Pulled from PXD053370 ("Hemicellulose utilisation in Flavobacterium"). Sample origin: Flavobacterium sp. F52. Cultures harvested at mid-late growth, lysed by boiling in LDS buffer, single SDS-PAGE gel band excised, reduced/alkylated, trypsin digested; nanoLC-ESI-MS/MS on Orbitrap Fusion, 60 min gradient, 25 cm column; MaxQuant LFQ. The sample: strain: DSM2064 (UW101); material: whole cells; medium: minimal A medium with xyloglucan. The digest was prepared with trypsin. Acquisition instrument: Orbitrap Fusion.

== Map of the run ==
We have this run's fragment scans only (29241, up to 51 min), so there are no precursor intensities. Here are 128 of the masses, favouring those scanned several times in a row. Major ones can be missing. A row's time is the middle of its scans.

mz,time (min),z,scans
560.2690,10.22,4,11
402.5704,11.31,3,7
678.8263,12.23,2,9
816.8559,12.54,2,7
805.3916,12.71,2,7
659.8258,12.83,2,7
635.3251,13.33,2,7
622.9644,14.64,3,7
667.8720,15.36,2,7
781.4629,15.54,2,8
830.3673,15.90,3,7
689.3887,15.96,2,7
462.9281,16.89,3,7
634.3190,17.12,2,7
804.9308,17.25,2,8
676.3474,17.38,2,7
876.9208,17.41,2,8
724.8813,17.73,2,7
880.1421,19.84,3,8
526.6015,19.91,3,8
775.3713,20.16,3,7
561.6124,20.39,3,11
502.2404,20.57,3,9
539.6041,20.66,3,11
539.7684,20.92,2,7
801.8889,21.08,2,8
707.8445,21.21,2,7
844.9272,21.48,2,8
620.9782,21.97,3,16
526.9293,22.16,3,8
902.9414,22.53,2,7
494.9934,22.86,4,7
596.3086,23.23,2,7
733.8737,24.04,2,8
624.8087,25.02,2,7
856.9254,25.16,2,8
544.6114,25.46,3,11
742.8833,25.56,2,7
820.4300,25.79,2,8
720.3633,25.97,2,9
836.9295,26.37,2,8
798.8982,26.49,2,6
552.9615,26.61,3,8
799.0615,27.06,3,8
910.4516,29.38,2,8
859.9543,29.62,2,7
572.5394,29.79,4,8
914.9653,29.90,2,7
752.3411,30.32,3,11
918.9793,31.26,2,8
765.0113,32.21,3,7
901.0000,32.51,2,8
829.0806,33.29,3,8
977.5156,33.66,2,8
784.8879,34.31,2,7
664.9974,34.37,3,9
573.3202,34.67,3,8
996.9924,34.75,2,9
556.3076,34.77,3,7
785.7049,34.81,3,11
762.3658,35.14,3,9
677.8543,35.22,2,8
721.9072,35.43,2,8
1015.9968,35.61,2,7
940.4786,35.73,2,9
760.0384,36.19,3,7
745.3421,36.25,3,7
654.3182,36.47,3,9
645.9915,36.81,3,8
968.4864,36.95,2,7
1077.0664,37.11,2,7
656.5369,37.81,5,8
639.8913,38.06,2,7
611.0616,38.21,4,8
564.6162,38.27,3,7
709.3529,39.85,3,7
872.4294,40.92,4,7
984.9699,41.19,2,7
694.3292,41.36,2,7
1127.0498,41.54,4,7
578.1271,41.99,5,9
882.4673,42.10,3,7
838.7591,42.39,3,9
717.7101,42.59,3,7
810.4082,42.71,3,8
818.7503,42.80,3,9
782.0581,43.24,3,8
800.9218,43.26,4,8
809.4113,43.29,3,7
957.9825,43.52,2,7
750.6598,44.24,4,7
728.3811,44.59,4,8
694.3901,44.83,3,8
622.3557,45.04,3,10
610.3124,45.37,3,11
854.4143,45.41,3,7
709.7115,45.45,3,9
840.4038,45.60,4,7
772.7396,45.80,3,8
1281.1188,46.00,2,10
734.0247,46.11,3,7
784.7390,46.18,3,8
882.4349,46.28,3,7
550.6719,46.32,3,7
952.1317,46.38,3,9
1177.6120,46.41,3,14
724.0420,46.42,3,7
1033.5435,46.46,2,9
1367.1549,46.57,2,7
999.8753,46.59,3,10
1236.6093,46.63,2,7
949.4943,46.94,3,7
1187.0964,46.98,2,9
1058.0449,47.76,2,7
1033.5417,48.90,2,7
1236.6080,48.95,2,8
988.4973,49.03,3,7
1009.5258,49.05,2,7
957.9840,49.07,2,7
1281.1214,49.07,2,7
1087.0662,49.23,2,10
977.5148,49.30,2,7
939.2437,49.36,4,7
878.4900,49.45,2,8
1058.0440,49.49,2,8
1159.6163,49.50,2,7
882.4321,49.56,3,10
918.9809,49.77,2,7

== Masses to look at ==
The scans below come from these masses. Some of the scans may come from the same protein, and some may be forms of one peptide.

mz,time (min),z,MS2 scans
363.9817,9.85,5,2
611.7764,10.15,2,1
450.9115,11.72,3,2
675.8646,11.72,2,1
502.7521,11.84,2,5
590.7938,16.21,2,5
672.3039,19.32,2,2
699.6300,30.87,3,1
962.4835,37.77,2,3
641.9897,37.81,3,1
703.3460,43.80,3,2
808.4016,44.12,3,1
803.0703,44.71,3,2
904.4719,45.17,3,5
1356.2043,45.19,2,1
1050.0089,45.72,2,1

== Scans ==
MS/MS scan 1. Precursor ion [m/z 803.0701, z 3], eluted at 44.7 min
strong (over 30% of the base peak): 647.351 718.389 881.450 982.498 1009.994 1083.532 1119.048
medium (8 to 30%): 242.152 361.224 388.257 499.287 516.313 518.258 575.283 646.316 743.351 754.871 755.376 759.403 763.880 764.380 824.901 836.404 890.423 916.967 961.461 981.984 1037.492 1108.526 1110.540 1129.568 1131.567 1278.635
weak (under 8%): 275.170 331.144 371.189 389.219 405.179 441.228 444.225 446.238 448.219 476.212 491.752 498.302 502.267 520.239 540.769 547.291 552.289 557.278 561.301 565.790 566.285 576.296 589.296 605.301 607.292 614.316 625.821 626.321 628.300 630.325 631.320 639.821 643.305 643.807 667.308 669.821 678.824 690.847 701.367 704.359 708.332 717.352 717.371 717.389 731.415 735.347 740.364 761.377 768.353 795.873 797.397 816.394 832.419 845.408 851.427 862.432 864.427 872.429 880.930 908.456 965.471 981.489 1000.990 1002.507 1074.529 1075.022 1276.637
Assignment: AVAFGEALKDEFFTYAMQLQK
ID confidence: 99%
Protein: Serine hydroxymethyltransferase (glyA, A0AAC9GLK1, Flavobacterium anhuiense)
Peak annotations:
275.17 y2
388.26 y3
516.31 y4
647.35 y5
718.39 y6
881.45 y7
441.23 y7²⁺
982.50 y8
491.75 y8²⁺
1129.57 y9
1276.64 y10
824.90 y13²⁺
916.97 y15²⁺
981.49 y16²⁺
1009.99 y17²⁺
1083.53 y18²⁺
1119.05 y19²⁺
242.15 b3
389.22 b4
446.24 b5
575.28 b6
646.32 b7
759.40 b8
1002.51 b10
1131.57 b11
566.29 b11²⁺
1278.64 b12
639.82 b12²⁺
763.88 b14²⁺
845.41 b15²⁺
880.93 b16²⁺
498.30 y4-H2O
499.29 y4-NH3
630.33 y5-NH3
701.37 y6-NH3
864.43 y7-NH3
965.47 y8-NH3
816.39 y13-NH3²⁺
908.46 y15-NH3²⁺
1000.99 y17-H2O²⁺
1074.53 y18-H2O²⁺
1075.02 y18-NH3²⁺
1110.54 y19-NH3²⁺
557.28 b6-H2O
628.30 b7-H2O
704.36 b13-H2O²⁺
754.87 b14-H2O²⁺
755.38 b14-NH3²⁺
836.40 b15-H2O²⁺
872.43 b16-NH3²⁺
361.22 a4
797.40 precursor-NH3³⁺
331.14 AMQ internal
371.19 GEAL internal
405.18 AFGE internal
444.23 AMQL internal
520.24 KDEF internal
764.38 b14²⁺ iso1
981.98 y16²⁺ iso1

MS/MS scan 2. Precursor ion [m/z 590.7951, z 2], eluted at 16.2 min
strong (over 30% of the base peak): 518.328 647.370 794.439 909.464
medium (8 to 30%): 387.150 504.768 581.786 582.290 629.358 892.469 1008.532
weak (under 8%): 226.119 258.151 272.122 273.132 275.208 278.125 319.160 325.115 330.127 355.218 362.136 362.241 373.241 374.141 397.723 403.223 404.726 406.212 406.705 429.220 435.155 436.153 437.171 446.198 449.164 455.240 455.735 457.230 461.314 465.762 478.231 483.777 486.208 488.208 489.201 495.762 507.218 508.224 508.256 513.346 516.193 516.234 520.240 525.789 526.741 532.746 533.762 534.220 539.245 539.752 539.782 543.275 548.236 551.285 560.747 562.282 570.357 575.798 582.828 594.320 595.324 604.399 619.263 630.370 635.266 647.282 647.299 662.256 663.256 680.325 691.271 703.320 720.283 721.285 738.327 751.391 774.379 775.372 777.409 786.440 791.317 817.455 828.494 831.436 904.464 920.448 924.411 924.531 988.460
Assignment: GDVDFEGVSKK
ID confidence: 99%
Peak annotations:
275.21 y2
362.24 y3
461.31 y4
518.33 y5
647.37 y6
794.44 y7
397.72 y7²⁺
909.46 y8
455.24 y8²⁺
1008.53 y9
504.77 y9²⁺
562.28 y10²⁺
272.12 b3
387.15 b4
534.22 b5
663.26 b6
720.28 b7
629.36 y6-H2O
777.41 y7-NH3
495.76 y9-H2O²⁺
635.27 a6
581.79 precursor-H2O²⁺
582.29 precursor-NH3²⁺
330.13 DVD internal
449.16 DFEG internal

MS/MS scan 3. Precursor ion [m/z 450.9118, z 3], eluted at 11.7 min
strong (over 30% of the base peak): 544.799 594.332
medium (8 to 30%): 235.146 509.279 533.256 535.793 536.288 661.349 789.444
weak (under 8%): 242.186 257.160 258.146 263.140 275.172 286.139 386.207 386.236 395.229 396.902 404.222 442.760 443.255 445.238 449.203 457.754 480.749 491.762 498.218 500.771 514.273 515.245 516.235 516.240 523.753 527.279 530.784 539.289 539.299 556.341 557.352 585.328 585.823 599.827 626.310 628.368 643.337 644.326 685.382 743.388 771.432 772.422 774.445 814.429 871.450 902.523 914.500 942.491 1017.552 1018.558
Assignment: YVADIKKEEQK
ID confidence: 99%
Protein: Putative lipoprotein (NU08_4372, A0A444VSM7, Flavobacterium anhuiense)
Peak annotations:
275.17 y2
533.26 y4
661.35 y5
789.44 y6
395.23 y6²⁺
902.52 y7
1017.55 y8
509.28 y8²⁺
544.80 y9²⁺
594.33 y10²⁺
263.14 b2
449.20 b4
257.16 y2-H2O
258.15 y2-NH3
386.21 y3-H2O
515.25 y4-H2O
516.24 y4-NH3
643.34 y5-H2O
644.33 y5-NH3
771.43 y6-H2O
772.42 y6-NH3
442.76 y7-H2O²⁺
443.26 y7-NH3²⁺
500.77 y8-NH3²⁺
535.79 y9-H2O²⁺
536.29 y9-NH3²⁺
585.33 y10-H2O²⁺
585.82 y10-NH3²⁺
235.15 a2
445.24 precursor-NH3³⁺
242.19 IK internal
286.14 VAD internal
386.24 KKE internal
1018.56 y8 iso1

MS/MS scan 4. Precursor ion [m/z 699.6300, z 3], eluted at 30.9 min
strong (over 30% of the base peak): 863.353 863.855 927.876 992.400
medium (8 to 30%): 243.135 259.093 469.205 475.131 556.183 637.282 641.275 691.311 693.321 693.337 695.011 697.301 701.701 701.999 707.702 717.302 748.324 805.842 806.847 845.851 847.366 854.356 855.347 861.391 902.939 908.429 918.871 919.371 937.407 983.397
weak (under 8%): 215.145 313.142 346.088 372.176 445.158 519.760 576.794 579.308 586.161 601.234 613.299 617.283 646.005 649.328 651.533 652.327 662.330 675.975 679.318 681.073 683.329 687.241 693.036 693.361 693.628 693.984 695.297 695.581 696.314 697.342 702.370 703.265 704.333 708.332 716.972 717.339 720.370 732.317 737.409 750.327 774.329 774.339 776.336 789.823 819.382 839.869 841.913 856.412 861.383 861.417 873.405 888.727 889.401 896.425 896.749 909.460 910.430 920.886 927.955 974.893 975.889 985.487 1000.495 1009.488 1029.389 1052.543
Assignment: IEEDDDVMNVYHTMKEE
ID confidence: 99%
Peak annotations:
637.28 y5
774.34 y6
937.41 y7
469.21 y7²⁺
641.28 y10²⁺
748.32 y12²⁺
805.84 y13²⁺
863.35 y14²⁺
927.88 y15²⁺
992.40 y16²⁺
243.14 b2
372.18 b3
259.09 y2-H2O
854.36 y14-H2O²⁺
918.87 y15-H2O²⁺
919.37 y15-NH3²⁺
983.40 y16-H2O²⁺
693.63 precursor-H2O³⁺
346.09 DDD internal
445.16 DDDV internal
475.13 EDDD internal
863.86 y14²⁺ iso1

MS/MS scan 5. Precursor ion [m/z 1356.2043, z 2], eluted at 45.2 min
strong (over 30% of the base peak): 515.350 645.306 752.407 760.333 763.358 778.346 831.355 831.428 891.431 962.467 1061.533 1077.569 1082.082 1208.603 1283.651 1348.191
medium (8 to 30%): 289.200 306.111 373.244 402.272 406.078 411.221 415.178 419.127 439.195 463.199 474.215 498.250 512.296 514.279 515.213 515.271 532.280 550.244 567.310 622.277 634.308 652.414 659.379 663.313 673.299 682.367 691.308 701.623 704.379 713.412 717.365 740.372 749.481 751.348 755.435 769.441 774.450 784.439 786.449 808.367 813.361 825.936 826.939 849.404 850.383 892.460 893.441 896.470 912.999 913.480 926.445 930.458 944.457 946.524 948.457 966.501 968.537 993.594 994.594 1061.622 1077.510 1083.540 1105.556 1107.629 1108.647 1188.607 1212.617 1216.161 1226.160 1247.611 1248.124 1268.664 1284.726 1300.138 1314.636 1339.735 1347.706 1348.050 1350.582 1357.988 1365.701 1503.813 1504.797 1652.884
Assignment: MMSSLLDLAVFPGNQGGPLMHIIAAK
ID confidence: 90%
Protein: Serine hydroxymethyltransferase (glyA, A0AAC9GLK1, Flavobacterium anhuiense)
Peak annotations:
402.27 y4
515.35 y5
652.41 y6
993.59 y9
1107.63 y11
1503.81 y15
752.41 y15²⁺
825.94 y16²⁺
550.24 b5
663.31 b6
778.35 b7
891.43 b8
962.47 b9
1061.53 b10
1208.60 b11
1216.16 y24-H2O²⁺
645.31 b6-H2O
760.33 b7-H2O
944.46 b9-H2O
1347.71 precursor-NH3²⁺
306.11 MSS internal
994.59 y9 iso1

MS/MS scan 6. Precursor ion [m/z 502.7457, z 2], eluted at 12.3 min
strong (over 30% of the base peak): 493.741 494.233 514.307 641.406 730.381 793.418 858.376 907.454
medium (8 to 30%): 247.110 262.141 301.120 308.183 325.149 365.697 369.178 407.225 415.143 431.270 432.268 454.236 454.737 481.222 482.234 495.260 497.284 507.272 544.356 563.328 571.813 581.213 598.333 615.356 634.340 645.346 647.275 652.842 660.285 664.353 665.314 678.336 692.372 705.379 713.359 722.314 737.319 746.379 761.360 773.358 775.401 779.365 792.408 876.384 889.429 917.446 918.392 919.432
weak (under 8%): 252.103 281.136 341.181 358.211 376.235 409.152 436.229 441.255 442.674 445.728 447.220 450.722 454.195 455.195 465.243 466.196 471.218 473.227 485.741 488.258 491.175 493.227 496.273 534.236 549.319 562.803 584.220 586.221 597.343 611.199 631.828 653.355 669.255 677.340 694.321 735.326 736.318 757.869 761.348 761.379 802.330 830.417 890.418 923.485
Assignment: [-17.0265]-QYDTRPNK
ID confidence: 90%
Protein: Phosphoglycerol transferase MdoB (SAMN02927916_3048, A0ABY0LVV8, Flavobacterium anhuiense)
Peak annotations:
358.21 y3
514.31 y4
615.36 y5
308.18 y5²⁺
730.38 y6
365.70 y6²⁺
447.22 y7²⁺
491.18 b4
647.28 b5
858.38 b7
341.18 y3-NH3
497.28 y4-NH3
597.34 y5-H2O
598.33 y5-NH3
713.36 y6-NH3
247.11 a2
493.74 precursor-H2O²⁺
494.23 precursor-NH3²⁺

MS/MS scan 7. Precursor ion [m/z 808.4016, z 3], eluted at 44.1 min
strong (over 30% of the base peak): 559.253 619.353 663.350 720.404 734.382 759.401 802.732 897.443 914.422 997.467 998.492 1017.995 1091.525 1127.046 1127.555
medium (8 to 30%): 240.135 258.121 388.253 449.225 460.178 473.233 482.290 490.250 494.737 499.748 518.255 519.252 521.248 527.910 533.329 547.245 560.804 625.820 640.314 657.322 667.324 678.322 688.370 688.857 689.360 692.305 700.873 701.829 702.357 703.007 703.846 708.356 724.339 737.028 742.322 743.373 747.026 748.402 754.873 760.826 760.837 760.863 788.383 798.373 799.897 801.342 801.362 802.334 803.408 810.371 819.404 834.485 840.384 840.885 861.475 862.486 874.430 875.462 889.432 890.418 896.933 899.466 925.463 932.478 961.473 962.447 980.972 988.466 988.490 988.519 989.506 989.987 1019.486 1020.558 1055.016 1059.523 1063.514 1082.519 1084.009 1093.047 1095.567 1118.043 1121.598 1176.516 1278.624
Compared with scan 1, this peptide measures about 15.99 Da heavier. The peaks in common include that scan's b8, b12 and y3. Moved by the same mass, divided by the ion's charge: scan 1's y5 to 663.35, y6 to 734.38, y7 to 897.44, y7²⁺ to 449.23, y8 to 998.49.
Assignment: AVAFGEALKDEFFTYAM[+15.9949]QLQK
ID confidence: 99%
Protein: Serine hydroxymethyltransferase (glyA, A0AAC9GLK1, Flavobacterium anhuiense)
Peak annotations:
388.25 y3
663.35 y5
734.38 y6
897.44 y7
449.23 y7²⁺
998.49 y8
499.75 y8²⁺
889.43 y14²⁺
1018.00 y17²⁺
1091.53 y18²⁺
1127.05 y19²⁺
759.40 b8
1278.62 b12
1127.56 y9-H2O
980.97 y16-NH3²⁺
1059.52 y18-CH4SO²⁺
1082.52 y18-H2O²⁺
1118.04 y19-H2O²⁺
754.87 b14-H2O²⁺
802.73 precursor-NH3³⁺
559.25 FFTY internal

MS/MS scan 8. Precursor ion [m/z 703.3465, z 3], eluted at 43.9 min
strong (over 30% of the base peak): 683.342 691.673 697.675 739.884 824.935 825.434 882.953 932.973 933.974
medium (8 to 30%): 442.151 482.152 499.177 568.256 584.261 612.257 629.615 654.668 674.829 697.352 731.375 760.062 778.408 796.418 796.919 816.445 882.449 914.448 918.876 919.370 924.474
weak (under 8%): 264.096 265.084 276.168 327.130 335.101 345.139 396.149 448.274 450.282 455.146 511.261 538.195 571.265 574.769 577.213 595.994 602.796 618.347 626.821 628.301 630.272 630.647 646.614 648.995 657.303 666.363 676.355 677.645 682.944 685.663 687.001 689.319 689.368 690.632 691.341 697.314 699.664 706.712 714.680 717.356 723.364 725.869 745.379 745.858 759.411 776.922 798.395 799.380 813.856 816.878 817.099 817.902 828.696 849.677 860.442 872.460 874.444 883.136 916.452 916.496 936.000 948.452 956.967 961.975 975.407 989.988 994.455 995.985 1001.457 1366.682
Assignment: ENTDGILNHIENYFTSLK
ID confidence: 99%
Peak annotations:
448.27 y4
683.34 y11²⁺
739.88 y12²⁺
796.42 y13²⁺
824.94 y14²⁺
882.45 y15²⁺
932.97 y16²⁺
989.99 y17²⁺
345.14 b3
630.27 b6
994.46 b9
674.83 y11-NH3²⁺
731.38 y12-NH3²⁺
327.13 b3-H2O
442.15 b4-H2O
499.18 b5-H2O
612.26 b6-H2O
697.68 precursor-NH3³⁺
825.43 y14²⁺ iso1

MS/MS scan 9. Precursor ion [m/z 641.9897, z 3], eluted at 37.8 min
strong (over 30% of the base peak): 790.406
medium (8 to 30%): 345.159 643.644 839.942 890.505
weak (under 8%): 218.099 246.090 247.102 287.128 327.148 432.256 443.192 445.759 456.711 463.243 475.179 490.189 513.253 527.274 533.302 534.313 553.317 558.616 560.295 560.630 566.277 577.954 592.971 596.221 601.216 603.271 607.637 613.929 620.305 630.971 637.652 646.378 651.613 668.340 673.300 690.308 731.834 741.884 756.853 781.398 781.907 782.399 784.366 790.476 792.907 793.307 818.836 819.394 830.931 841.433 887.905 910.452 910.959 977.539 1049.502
Assignment: NMVPFDDKSPFITSGIR
ID confidence: 99%
Protein: Serine hydroxymethyltransferase (glyA, A0AAC9GLK1, Flavobacterium anhuiense)
Peak annotations:
432.26 y4
533.30 y5
646.38 y6
890.51 y8
445.76 y8²⁺
977.54 y9
553.32 y10²⁺
668.34 y12²⁺
741.88 y13²⁺
790.41 y14²⁺
527.27 y14³⁺
839.94 y15²⁺
560.30 y15³⁺
246.09 b2
345.16 b3
781.40 y14-H2O²⁺
830.93 y15-H2O²⁺
327.15 b3-H2O
218.10 a2
475.18 PFDD internal
603.27 PFDDK internal
690.31 PFDDKS internal
781.91 y14-H2O²⁺ iso1

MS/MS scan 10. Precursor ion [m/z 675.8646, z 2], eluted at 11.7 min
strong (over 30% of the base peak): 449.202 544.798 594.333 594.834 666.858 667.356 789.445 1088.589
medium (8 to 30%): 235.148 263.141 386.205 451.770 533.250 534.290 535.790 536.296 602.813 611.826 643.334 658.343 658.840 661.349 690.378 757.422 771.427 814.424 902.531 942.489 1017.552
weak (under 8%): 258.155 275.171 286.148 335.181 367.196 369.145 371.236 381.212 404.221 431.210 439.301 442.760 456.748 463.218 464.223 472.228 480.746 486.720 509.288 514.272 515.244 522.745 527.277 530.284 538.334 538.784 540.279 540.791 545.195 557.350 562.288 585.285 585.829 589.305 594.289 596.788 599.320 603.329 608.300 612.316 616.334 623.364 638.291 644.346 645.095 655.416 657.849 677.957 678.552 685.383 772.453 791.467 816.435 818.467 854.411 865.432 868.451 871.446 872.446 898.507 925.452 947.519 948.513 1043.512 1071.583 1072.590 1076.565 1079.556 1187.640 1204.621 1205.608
Same neutral mass as scan 3, in a different charge state and at about the same time. Recurring here: scan 3's y4, y5, y6, y7, y8, y8²⁺, y9²⁺ and y10²⁺.
Assignment: YVADIKKEEQK
ID confidence: 99%
Protein: Putative lipoprotein (NU08_4372, A0A444VSM7, Flavobacterium anhuiense)
Peak annotations:
275.17 y2
404.22 y3
533.25 y4
661.35 y5
789.45 y6
902.53 y7
451.77 y7²⁺
1017.55 y8
509.29 y8²⁺
1088.59 y9
544.80 y9²⁺
1187.64 y10
594.33 y10²⁺
263.14 b2
449.20 b4
562.29 b5
690.38 b6
818.47 b7
947.52 b8
1076.57 b9
538.78 b9²⁺
1204.62 b10
602.81 b10²⁺
386.21 y3-H2O
515.24 y4-H2O
643.33 y5-H2O
771.43 y6-H2O
442.76 y7-H2O²⁺
1071.58 y9-NH3
535.79 y9-H2O²⁺
536.30 y9-NH3²⁺
585.83 y10-NH3²⁺
594.29 b10-NH3²⁺
235.15 a2
534.29 a5
666.86 precursor-H2O²⁺
667.36 precursor-NH3²⁺
594.83 y10²⁺ iso1
1072.59 y9-NH3 iso1

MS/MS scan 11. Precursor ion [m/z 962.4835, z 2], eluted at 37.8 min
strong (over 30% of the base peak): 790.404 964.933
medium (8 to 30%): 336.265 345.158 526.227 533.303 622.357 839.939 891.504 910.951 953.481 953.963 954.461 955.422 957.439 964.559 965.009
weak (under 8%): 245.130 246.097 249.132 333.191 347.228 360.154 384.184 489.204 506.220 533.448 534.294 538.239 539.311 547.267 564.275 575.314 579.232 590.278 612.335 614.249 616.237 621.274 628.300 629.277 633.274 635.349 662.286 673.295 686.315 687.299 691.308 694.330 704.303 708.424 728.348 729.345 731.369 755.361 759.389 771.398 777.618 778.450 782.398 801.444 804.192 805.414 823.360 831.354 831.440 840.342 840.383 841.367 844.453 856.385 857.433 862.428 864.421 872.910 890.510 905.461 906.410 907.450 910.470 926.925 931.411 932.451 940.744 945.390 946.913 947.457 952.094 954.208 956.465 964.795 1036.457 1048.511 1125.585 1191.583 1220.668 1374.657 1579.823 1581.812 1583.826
The same neutral mass as scan 9, in a different charge state and at about the same time. Shared peaks include that scan's b3, y5, y8, y14²⁺ and y15²⁺.
Assignment: NMVPFDDKSPFITSGIR
ID confidence: 90%
Protein: Serine hydroxymethyltransferase (glyA, A0AAC9GLK1, Flavobacterium anhuiense)
Peak annotations:
533.30 y5
890.51 y8
1220.67 y11
1579.82 y14
790.40 y14²⁺
839.94 y15²⁺
905.46 y16²⁺
345.16 b3
704.30 b6
953.48 precursor-H2O²⁺
953.96 precursor-NH3²⁺
360.15 PFD internal
506.22 FDDK internal

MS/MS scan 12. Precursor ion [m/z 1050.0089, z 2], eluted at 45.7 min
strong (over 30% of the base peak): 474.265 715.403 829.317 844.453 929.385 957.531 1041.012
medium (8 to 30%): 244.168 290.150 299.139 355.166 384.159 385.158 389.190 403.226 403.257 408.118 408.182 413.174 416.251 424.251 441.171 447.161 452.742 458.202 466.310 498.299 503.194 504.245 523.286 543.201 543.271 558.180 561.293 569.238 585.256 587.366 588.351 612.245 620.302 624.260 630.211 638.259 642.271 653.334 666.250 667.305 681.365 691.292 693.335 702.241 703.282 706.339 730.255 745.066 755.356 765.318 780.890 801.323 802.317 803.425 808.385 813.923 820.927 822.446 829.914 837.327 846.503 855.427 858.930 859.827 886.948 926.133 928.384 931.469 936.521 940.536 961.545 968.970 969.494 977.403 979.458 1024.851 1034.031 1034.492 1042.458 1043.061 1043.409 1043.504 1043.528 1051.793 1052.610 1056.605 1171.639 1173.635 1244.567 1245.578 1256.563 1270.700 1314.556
Assignment: YYGGC[+57.0215]EVVDVIEQIAIDR
ID confidence: 99%
Protein: Serine hydroxymethyltransferase (glyA, A0AAC9GLK1, Flavobacterium anhuiense)
Peak annotations:
290.15 y2
403.23 y3
474.27 y4
715.40 y6
844.45 y7
957.53 y8
1056.61 y9
1171.64 y10
1270.70 y11
829.91 y14²⁺
886.95 y16²⁺
384.16 b3
441.17 b4
730.26 b6
829.32 b7
928.38 b8
1043.41 b9
820.93 y14-H2O²⁺
299.14 a2
801.32 a7
1041.01 precursor-H2O²⁺

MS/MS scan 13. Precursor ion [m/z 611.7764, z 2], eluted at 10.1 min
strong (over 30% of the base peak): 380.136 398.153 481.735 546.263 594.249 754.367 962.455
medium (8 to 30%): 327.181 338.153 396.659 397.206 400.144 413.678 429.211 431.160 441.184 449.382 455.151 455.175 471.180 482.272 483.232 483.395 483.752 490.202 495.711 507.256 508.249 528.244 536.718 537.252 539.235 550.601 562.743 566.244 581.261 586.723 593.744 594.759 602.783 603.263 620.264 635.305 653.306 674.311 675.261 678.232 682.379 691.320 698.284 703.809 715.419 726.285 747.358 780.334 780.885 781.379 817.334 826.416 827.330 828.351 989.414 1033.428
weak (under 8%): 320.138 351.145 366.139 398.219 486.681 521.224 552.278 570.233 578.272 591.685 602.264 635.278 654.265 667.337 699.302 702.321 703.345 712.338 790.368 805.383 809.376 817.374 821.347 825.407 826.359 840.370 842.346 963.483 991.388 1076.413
Assignment: MEHATQQYSK
ID confidence: 99%
Peak annotations:
397.21 y3
754.37 y6
825.41 y7
962.46 y8
481.74 y8²⁺
546.26 y9²⁺
398.15 b3
570.23 b5
698.28 b6
826.36 b7
413.68 b7²⁺
989.41 b8
507.26 y4-H2O
508.25 y4-NH3
635.31 y5-H2O
537.25 y9-H2O²⁺
380.14 b3-H2O
602.78 precursor-H2O²⁺
603.26 precursor-NH3²⁺
429.21 ATQQ internal

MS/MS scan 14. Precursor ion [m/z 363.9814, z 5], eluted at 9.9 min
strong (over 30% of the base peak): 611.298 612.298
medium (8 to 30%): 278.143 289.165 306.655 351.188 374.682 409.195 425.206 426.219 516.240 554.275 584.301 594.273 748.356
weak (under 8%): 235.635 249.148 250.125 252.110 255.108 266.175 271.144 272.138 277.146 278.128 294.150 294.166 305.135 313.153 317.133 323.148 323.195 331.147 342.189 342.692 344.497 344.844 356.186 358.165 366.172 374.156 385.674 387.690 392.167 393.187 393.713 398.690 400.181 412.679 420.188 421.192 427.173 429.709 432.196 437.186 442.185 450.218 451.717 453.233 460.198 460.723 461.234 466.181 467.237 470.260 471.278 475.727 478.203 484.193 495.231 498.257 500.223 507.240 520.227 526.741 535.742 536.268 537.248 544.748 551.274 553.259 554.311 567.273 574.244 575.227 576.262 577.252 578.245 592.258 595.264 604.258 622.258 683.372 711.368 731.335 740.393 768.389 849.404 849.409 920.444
Assignment: RHGFGGVGQATHGQHNR
ID confidence: 99%
Protein: Large ribosomal subunit protein uL3 (rplC, A0AAC9D4B3, Flavobacterium anhuiense)
Peak annotations:
289.17 y2
426.22 y3
554.28 y4
611.30 y5
748.36 y6
374.68 y6²⁺
250.13 y6³⁺
849.41 y7
425.21 y7²⁺
920.44 y8
460.72 y8²⁺
553.26 y10²⁺
294.17 b2
351.19 b3
498.26 b4
278.14 b5²⁺
612.30 b6
306.66 b6²⁺
711.37 b7
356.19 b7²⁺
768.39 b8
272.14 y2-NH3
409.20 y3-NH3
536.27 y4-H2O
537.25 y4-NH3
594.27 y5-NH3
731.34 y6-NH3
366.17 y6-NH3²⁺
451.72 y8-H2O²⁺
516.24 y9-NH3²⁺
544.75 y10-NH3²⁺
595.26 b6-NH3
475.73 b10-NH3²⁺
266.18 a2
323.20 a3
470.26 a4
584.30 a6
683.37 a7
740.39 a8
252.11 HN internal
323.15 HGQ internal
437.19 GQHN internal

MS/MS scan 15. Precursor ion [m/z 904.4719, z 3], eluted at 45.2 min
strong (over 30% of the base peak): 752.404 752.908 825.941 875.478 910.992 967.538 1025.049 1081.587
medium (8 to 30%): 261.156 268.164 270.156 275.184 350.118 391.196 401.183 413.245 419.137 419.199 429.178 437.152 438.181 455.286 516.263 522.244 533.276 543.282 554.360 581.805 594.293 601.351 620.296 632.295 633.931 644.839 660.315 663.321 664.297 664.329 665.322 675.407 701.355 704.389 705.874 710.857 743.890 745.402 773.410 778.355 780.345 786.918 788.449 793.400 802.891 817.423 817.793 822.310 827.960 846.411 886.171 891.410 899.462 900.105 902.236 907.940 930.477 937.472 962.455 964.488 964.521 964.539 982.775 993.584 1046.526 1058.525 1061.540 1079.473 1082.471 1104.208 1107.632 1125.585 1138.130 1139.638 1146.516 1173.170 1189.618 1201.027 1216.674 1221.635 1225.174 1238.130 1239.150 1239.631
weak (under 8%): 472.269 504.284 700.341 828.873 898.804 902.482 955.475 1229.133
The same neutral mass as scan 5, in a different charge state and at about the same time. Recurring here: that scan's b6, b7, b9, b10, y9, y11, y15²⁺ and y16²⁺.
Assignment: MMSSLLDLAVFPGNQGGPLMHIIAAK
ID confidence: 90%
Protein: Serine hydroxymethyltransferase (glyA, A0AAC9GLK1, Flavobacterium anhuiense)
Peak annotations:
993.58 y9
1107.63 y11
752.40 y15²⁺
825.94 y16²⁺
875.48 y17²⁺
910.99 y18²⁺
967.54 y19²⁺
1025.05 y20²⁺
1081.59 y21²⁺
1138.13 y22²⁺
1225.17 y24²⁺
350.12 b3
437.15 b4
663.32 b6
778.36 b7
962.46 b9
1061.54 b10
743.89 y15-NH3²⁺
817.42 y16-NH3²⁺
902.48 y18-NH3²⁺
1216.67 y24-NH3²⁺
419.14 b4-H2O
898.80 precursor-NH3³⁺
268.16 GPL internal
455.29 LLDL internal
752.91 y15²⁺ iso1

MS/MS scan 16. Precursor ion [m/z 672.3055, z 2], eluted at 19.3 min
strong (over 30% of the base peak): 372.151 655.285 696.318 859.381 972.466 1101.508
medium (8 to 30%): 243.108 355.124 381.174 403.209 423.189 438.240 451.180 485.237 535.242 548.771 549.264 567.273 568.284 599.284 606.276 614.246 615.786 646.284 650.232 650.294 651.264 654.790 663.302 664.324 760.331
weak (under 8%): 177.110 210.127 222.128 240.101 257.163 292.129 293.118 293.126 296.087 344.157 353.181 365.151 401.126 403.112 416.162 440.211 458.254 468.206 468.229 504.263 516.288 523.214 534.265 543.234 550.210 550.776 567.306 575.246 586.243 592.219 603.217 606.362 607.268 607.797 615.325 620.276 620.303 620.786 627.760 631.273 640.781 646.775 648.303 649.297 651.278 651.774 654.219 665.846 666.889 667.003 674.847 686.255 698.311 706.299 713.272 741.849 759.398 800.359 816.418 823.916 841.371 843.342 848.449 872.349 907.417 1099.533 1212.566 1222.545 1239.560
Assignment: NQELYEEYQK
ID confidence: 99%
Protein: Putative lipoprotein (NU08_4372, A0A444VSM7, Flavobacterium anhuiense)
Peak annotations:
567.27 y4
696.32 y5
859.38 y6
972.47 y7
1101.51 y8
243.11 b2
372.15 b3
485.24 b4
648.30 b5
549.26 y4-H2O
841.37 y6-H2O
606.28 y9-H2O²⁺
355.12 b3-NH3
468.21 b4-NH3
631.27 b5-NH3
344.16 a3
620.30 a5
663.30 precursor-H2O²⁺
292.13 YQ internal
535.24 ELYE internal
550.21 EEYQ internal

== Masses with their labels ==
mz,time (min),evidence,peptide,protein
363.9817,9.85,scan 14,RHGFGGVGQATHGQHNR,rplC
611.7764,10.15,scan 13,MEHATQQYSK,-
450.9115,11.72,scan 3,YVADIKKEEQK,Putative lipoprotein (A0A444VSM7)
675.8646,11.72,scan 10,YVADIKKEEQK,Putative lipoprotein (A0A444VSM7)
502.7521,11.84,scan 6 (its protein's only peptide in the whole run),[-17.0265]-QYDTRPNK,Phosphoglycerol transferase MdoB (A0ABY0LVV8) (rests on one peptide)
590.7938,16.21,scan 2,GDVDFEGVSKK,-
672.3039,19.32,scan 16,NQELYEEYQK,Putative lipoprotein (A0A444VSM7)
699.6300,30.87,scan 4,IEEDDDVMNVYHTMKEE,-
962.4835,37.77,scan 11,NMVPFDDKSPFITSGIR,glyA
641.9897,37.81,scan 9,NMVPFDDKSPFITSGIR,glyA
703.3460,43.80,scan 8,ENTDGILNHIENYFTSLK,-
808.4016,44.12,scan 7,AVAFGEALKDEFFTYAM[+15.9949]QLQK,glyA
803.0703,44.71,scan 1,AVAFGEALKDEFFTYAMQLQK,glyA
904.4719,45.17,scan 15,MMSSLLDLAVFPGNQGGPLMHIIAAK,glyA
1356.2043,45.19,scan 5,MMSSLLDLAVFPGNQGGPLMHIIAAK,glyA
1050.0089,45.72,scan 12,YYGGC[+57.0215]EVVDVIEQIAIDR,glyA

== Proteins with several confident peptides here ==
- Scans 1, 5, 7, 9, 11, 12 and 15: 4 peptides of Serine hydroxymethyltransferase (glyA, A0AAC9GLK1, Flavobacterium anhuiense). These scans cover residues 56-73, 253-299 and 353-369 of its 424 residues.
- Scans 3, 10 and 16: 2 peptides of Putative lipoprotein (NU08_4372, A0A444VSM7, Flavobacterium anhuiense). These scans cover residues 122-131 and 229-239 of its 255 residues.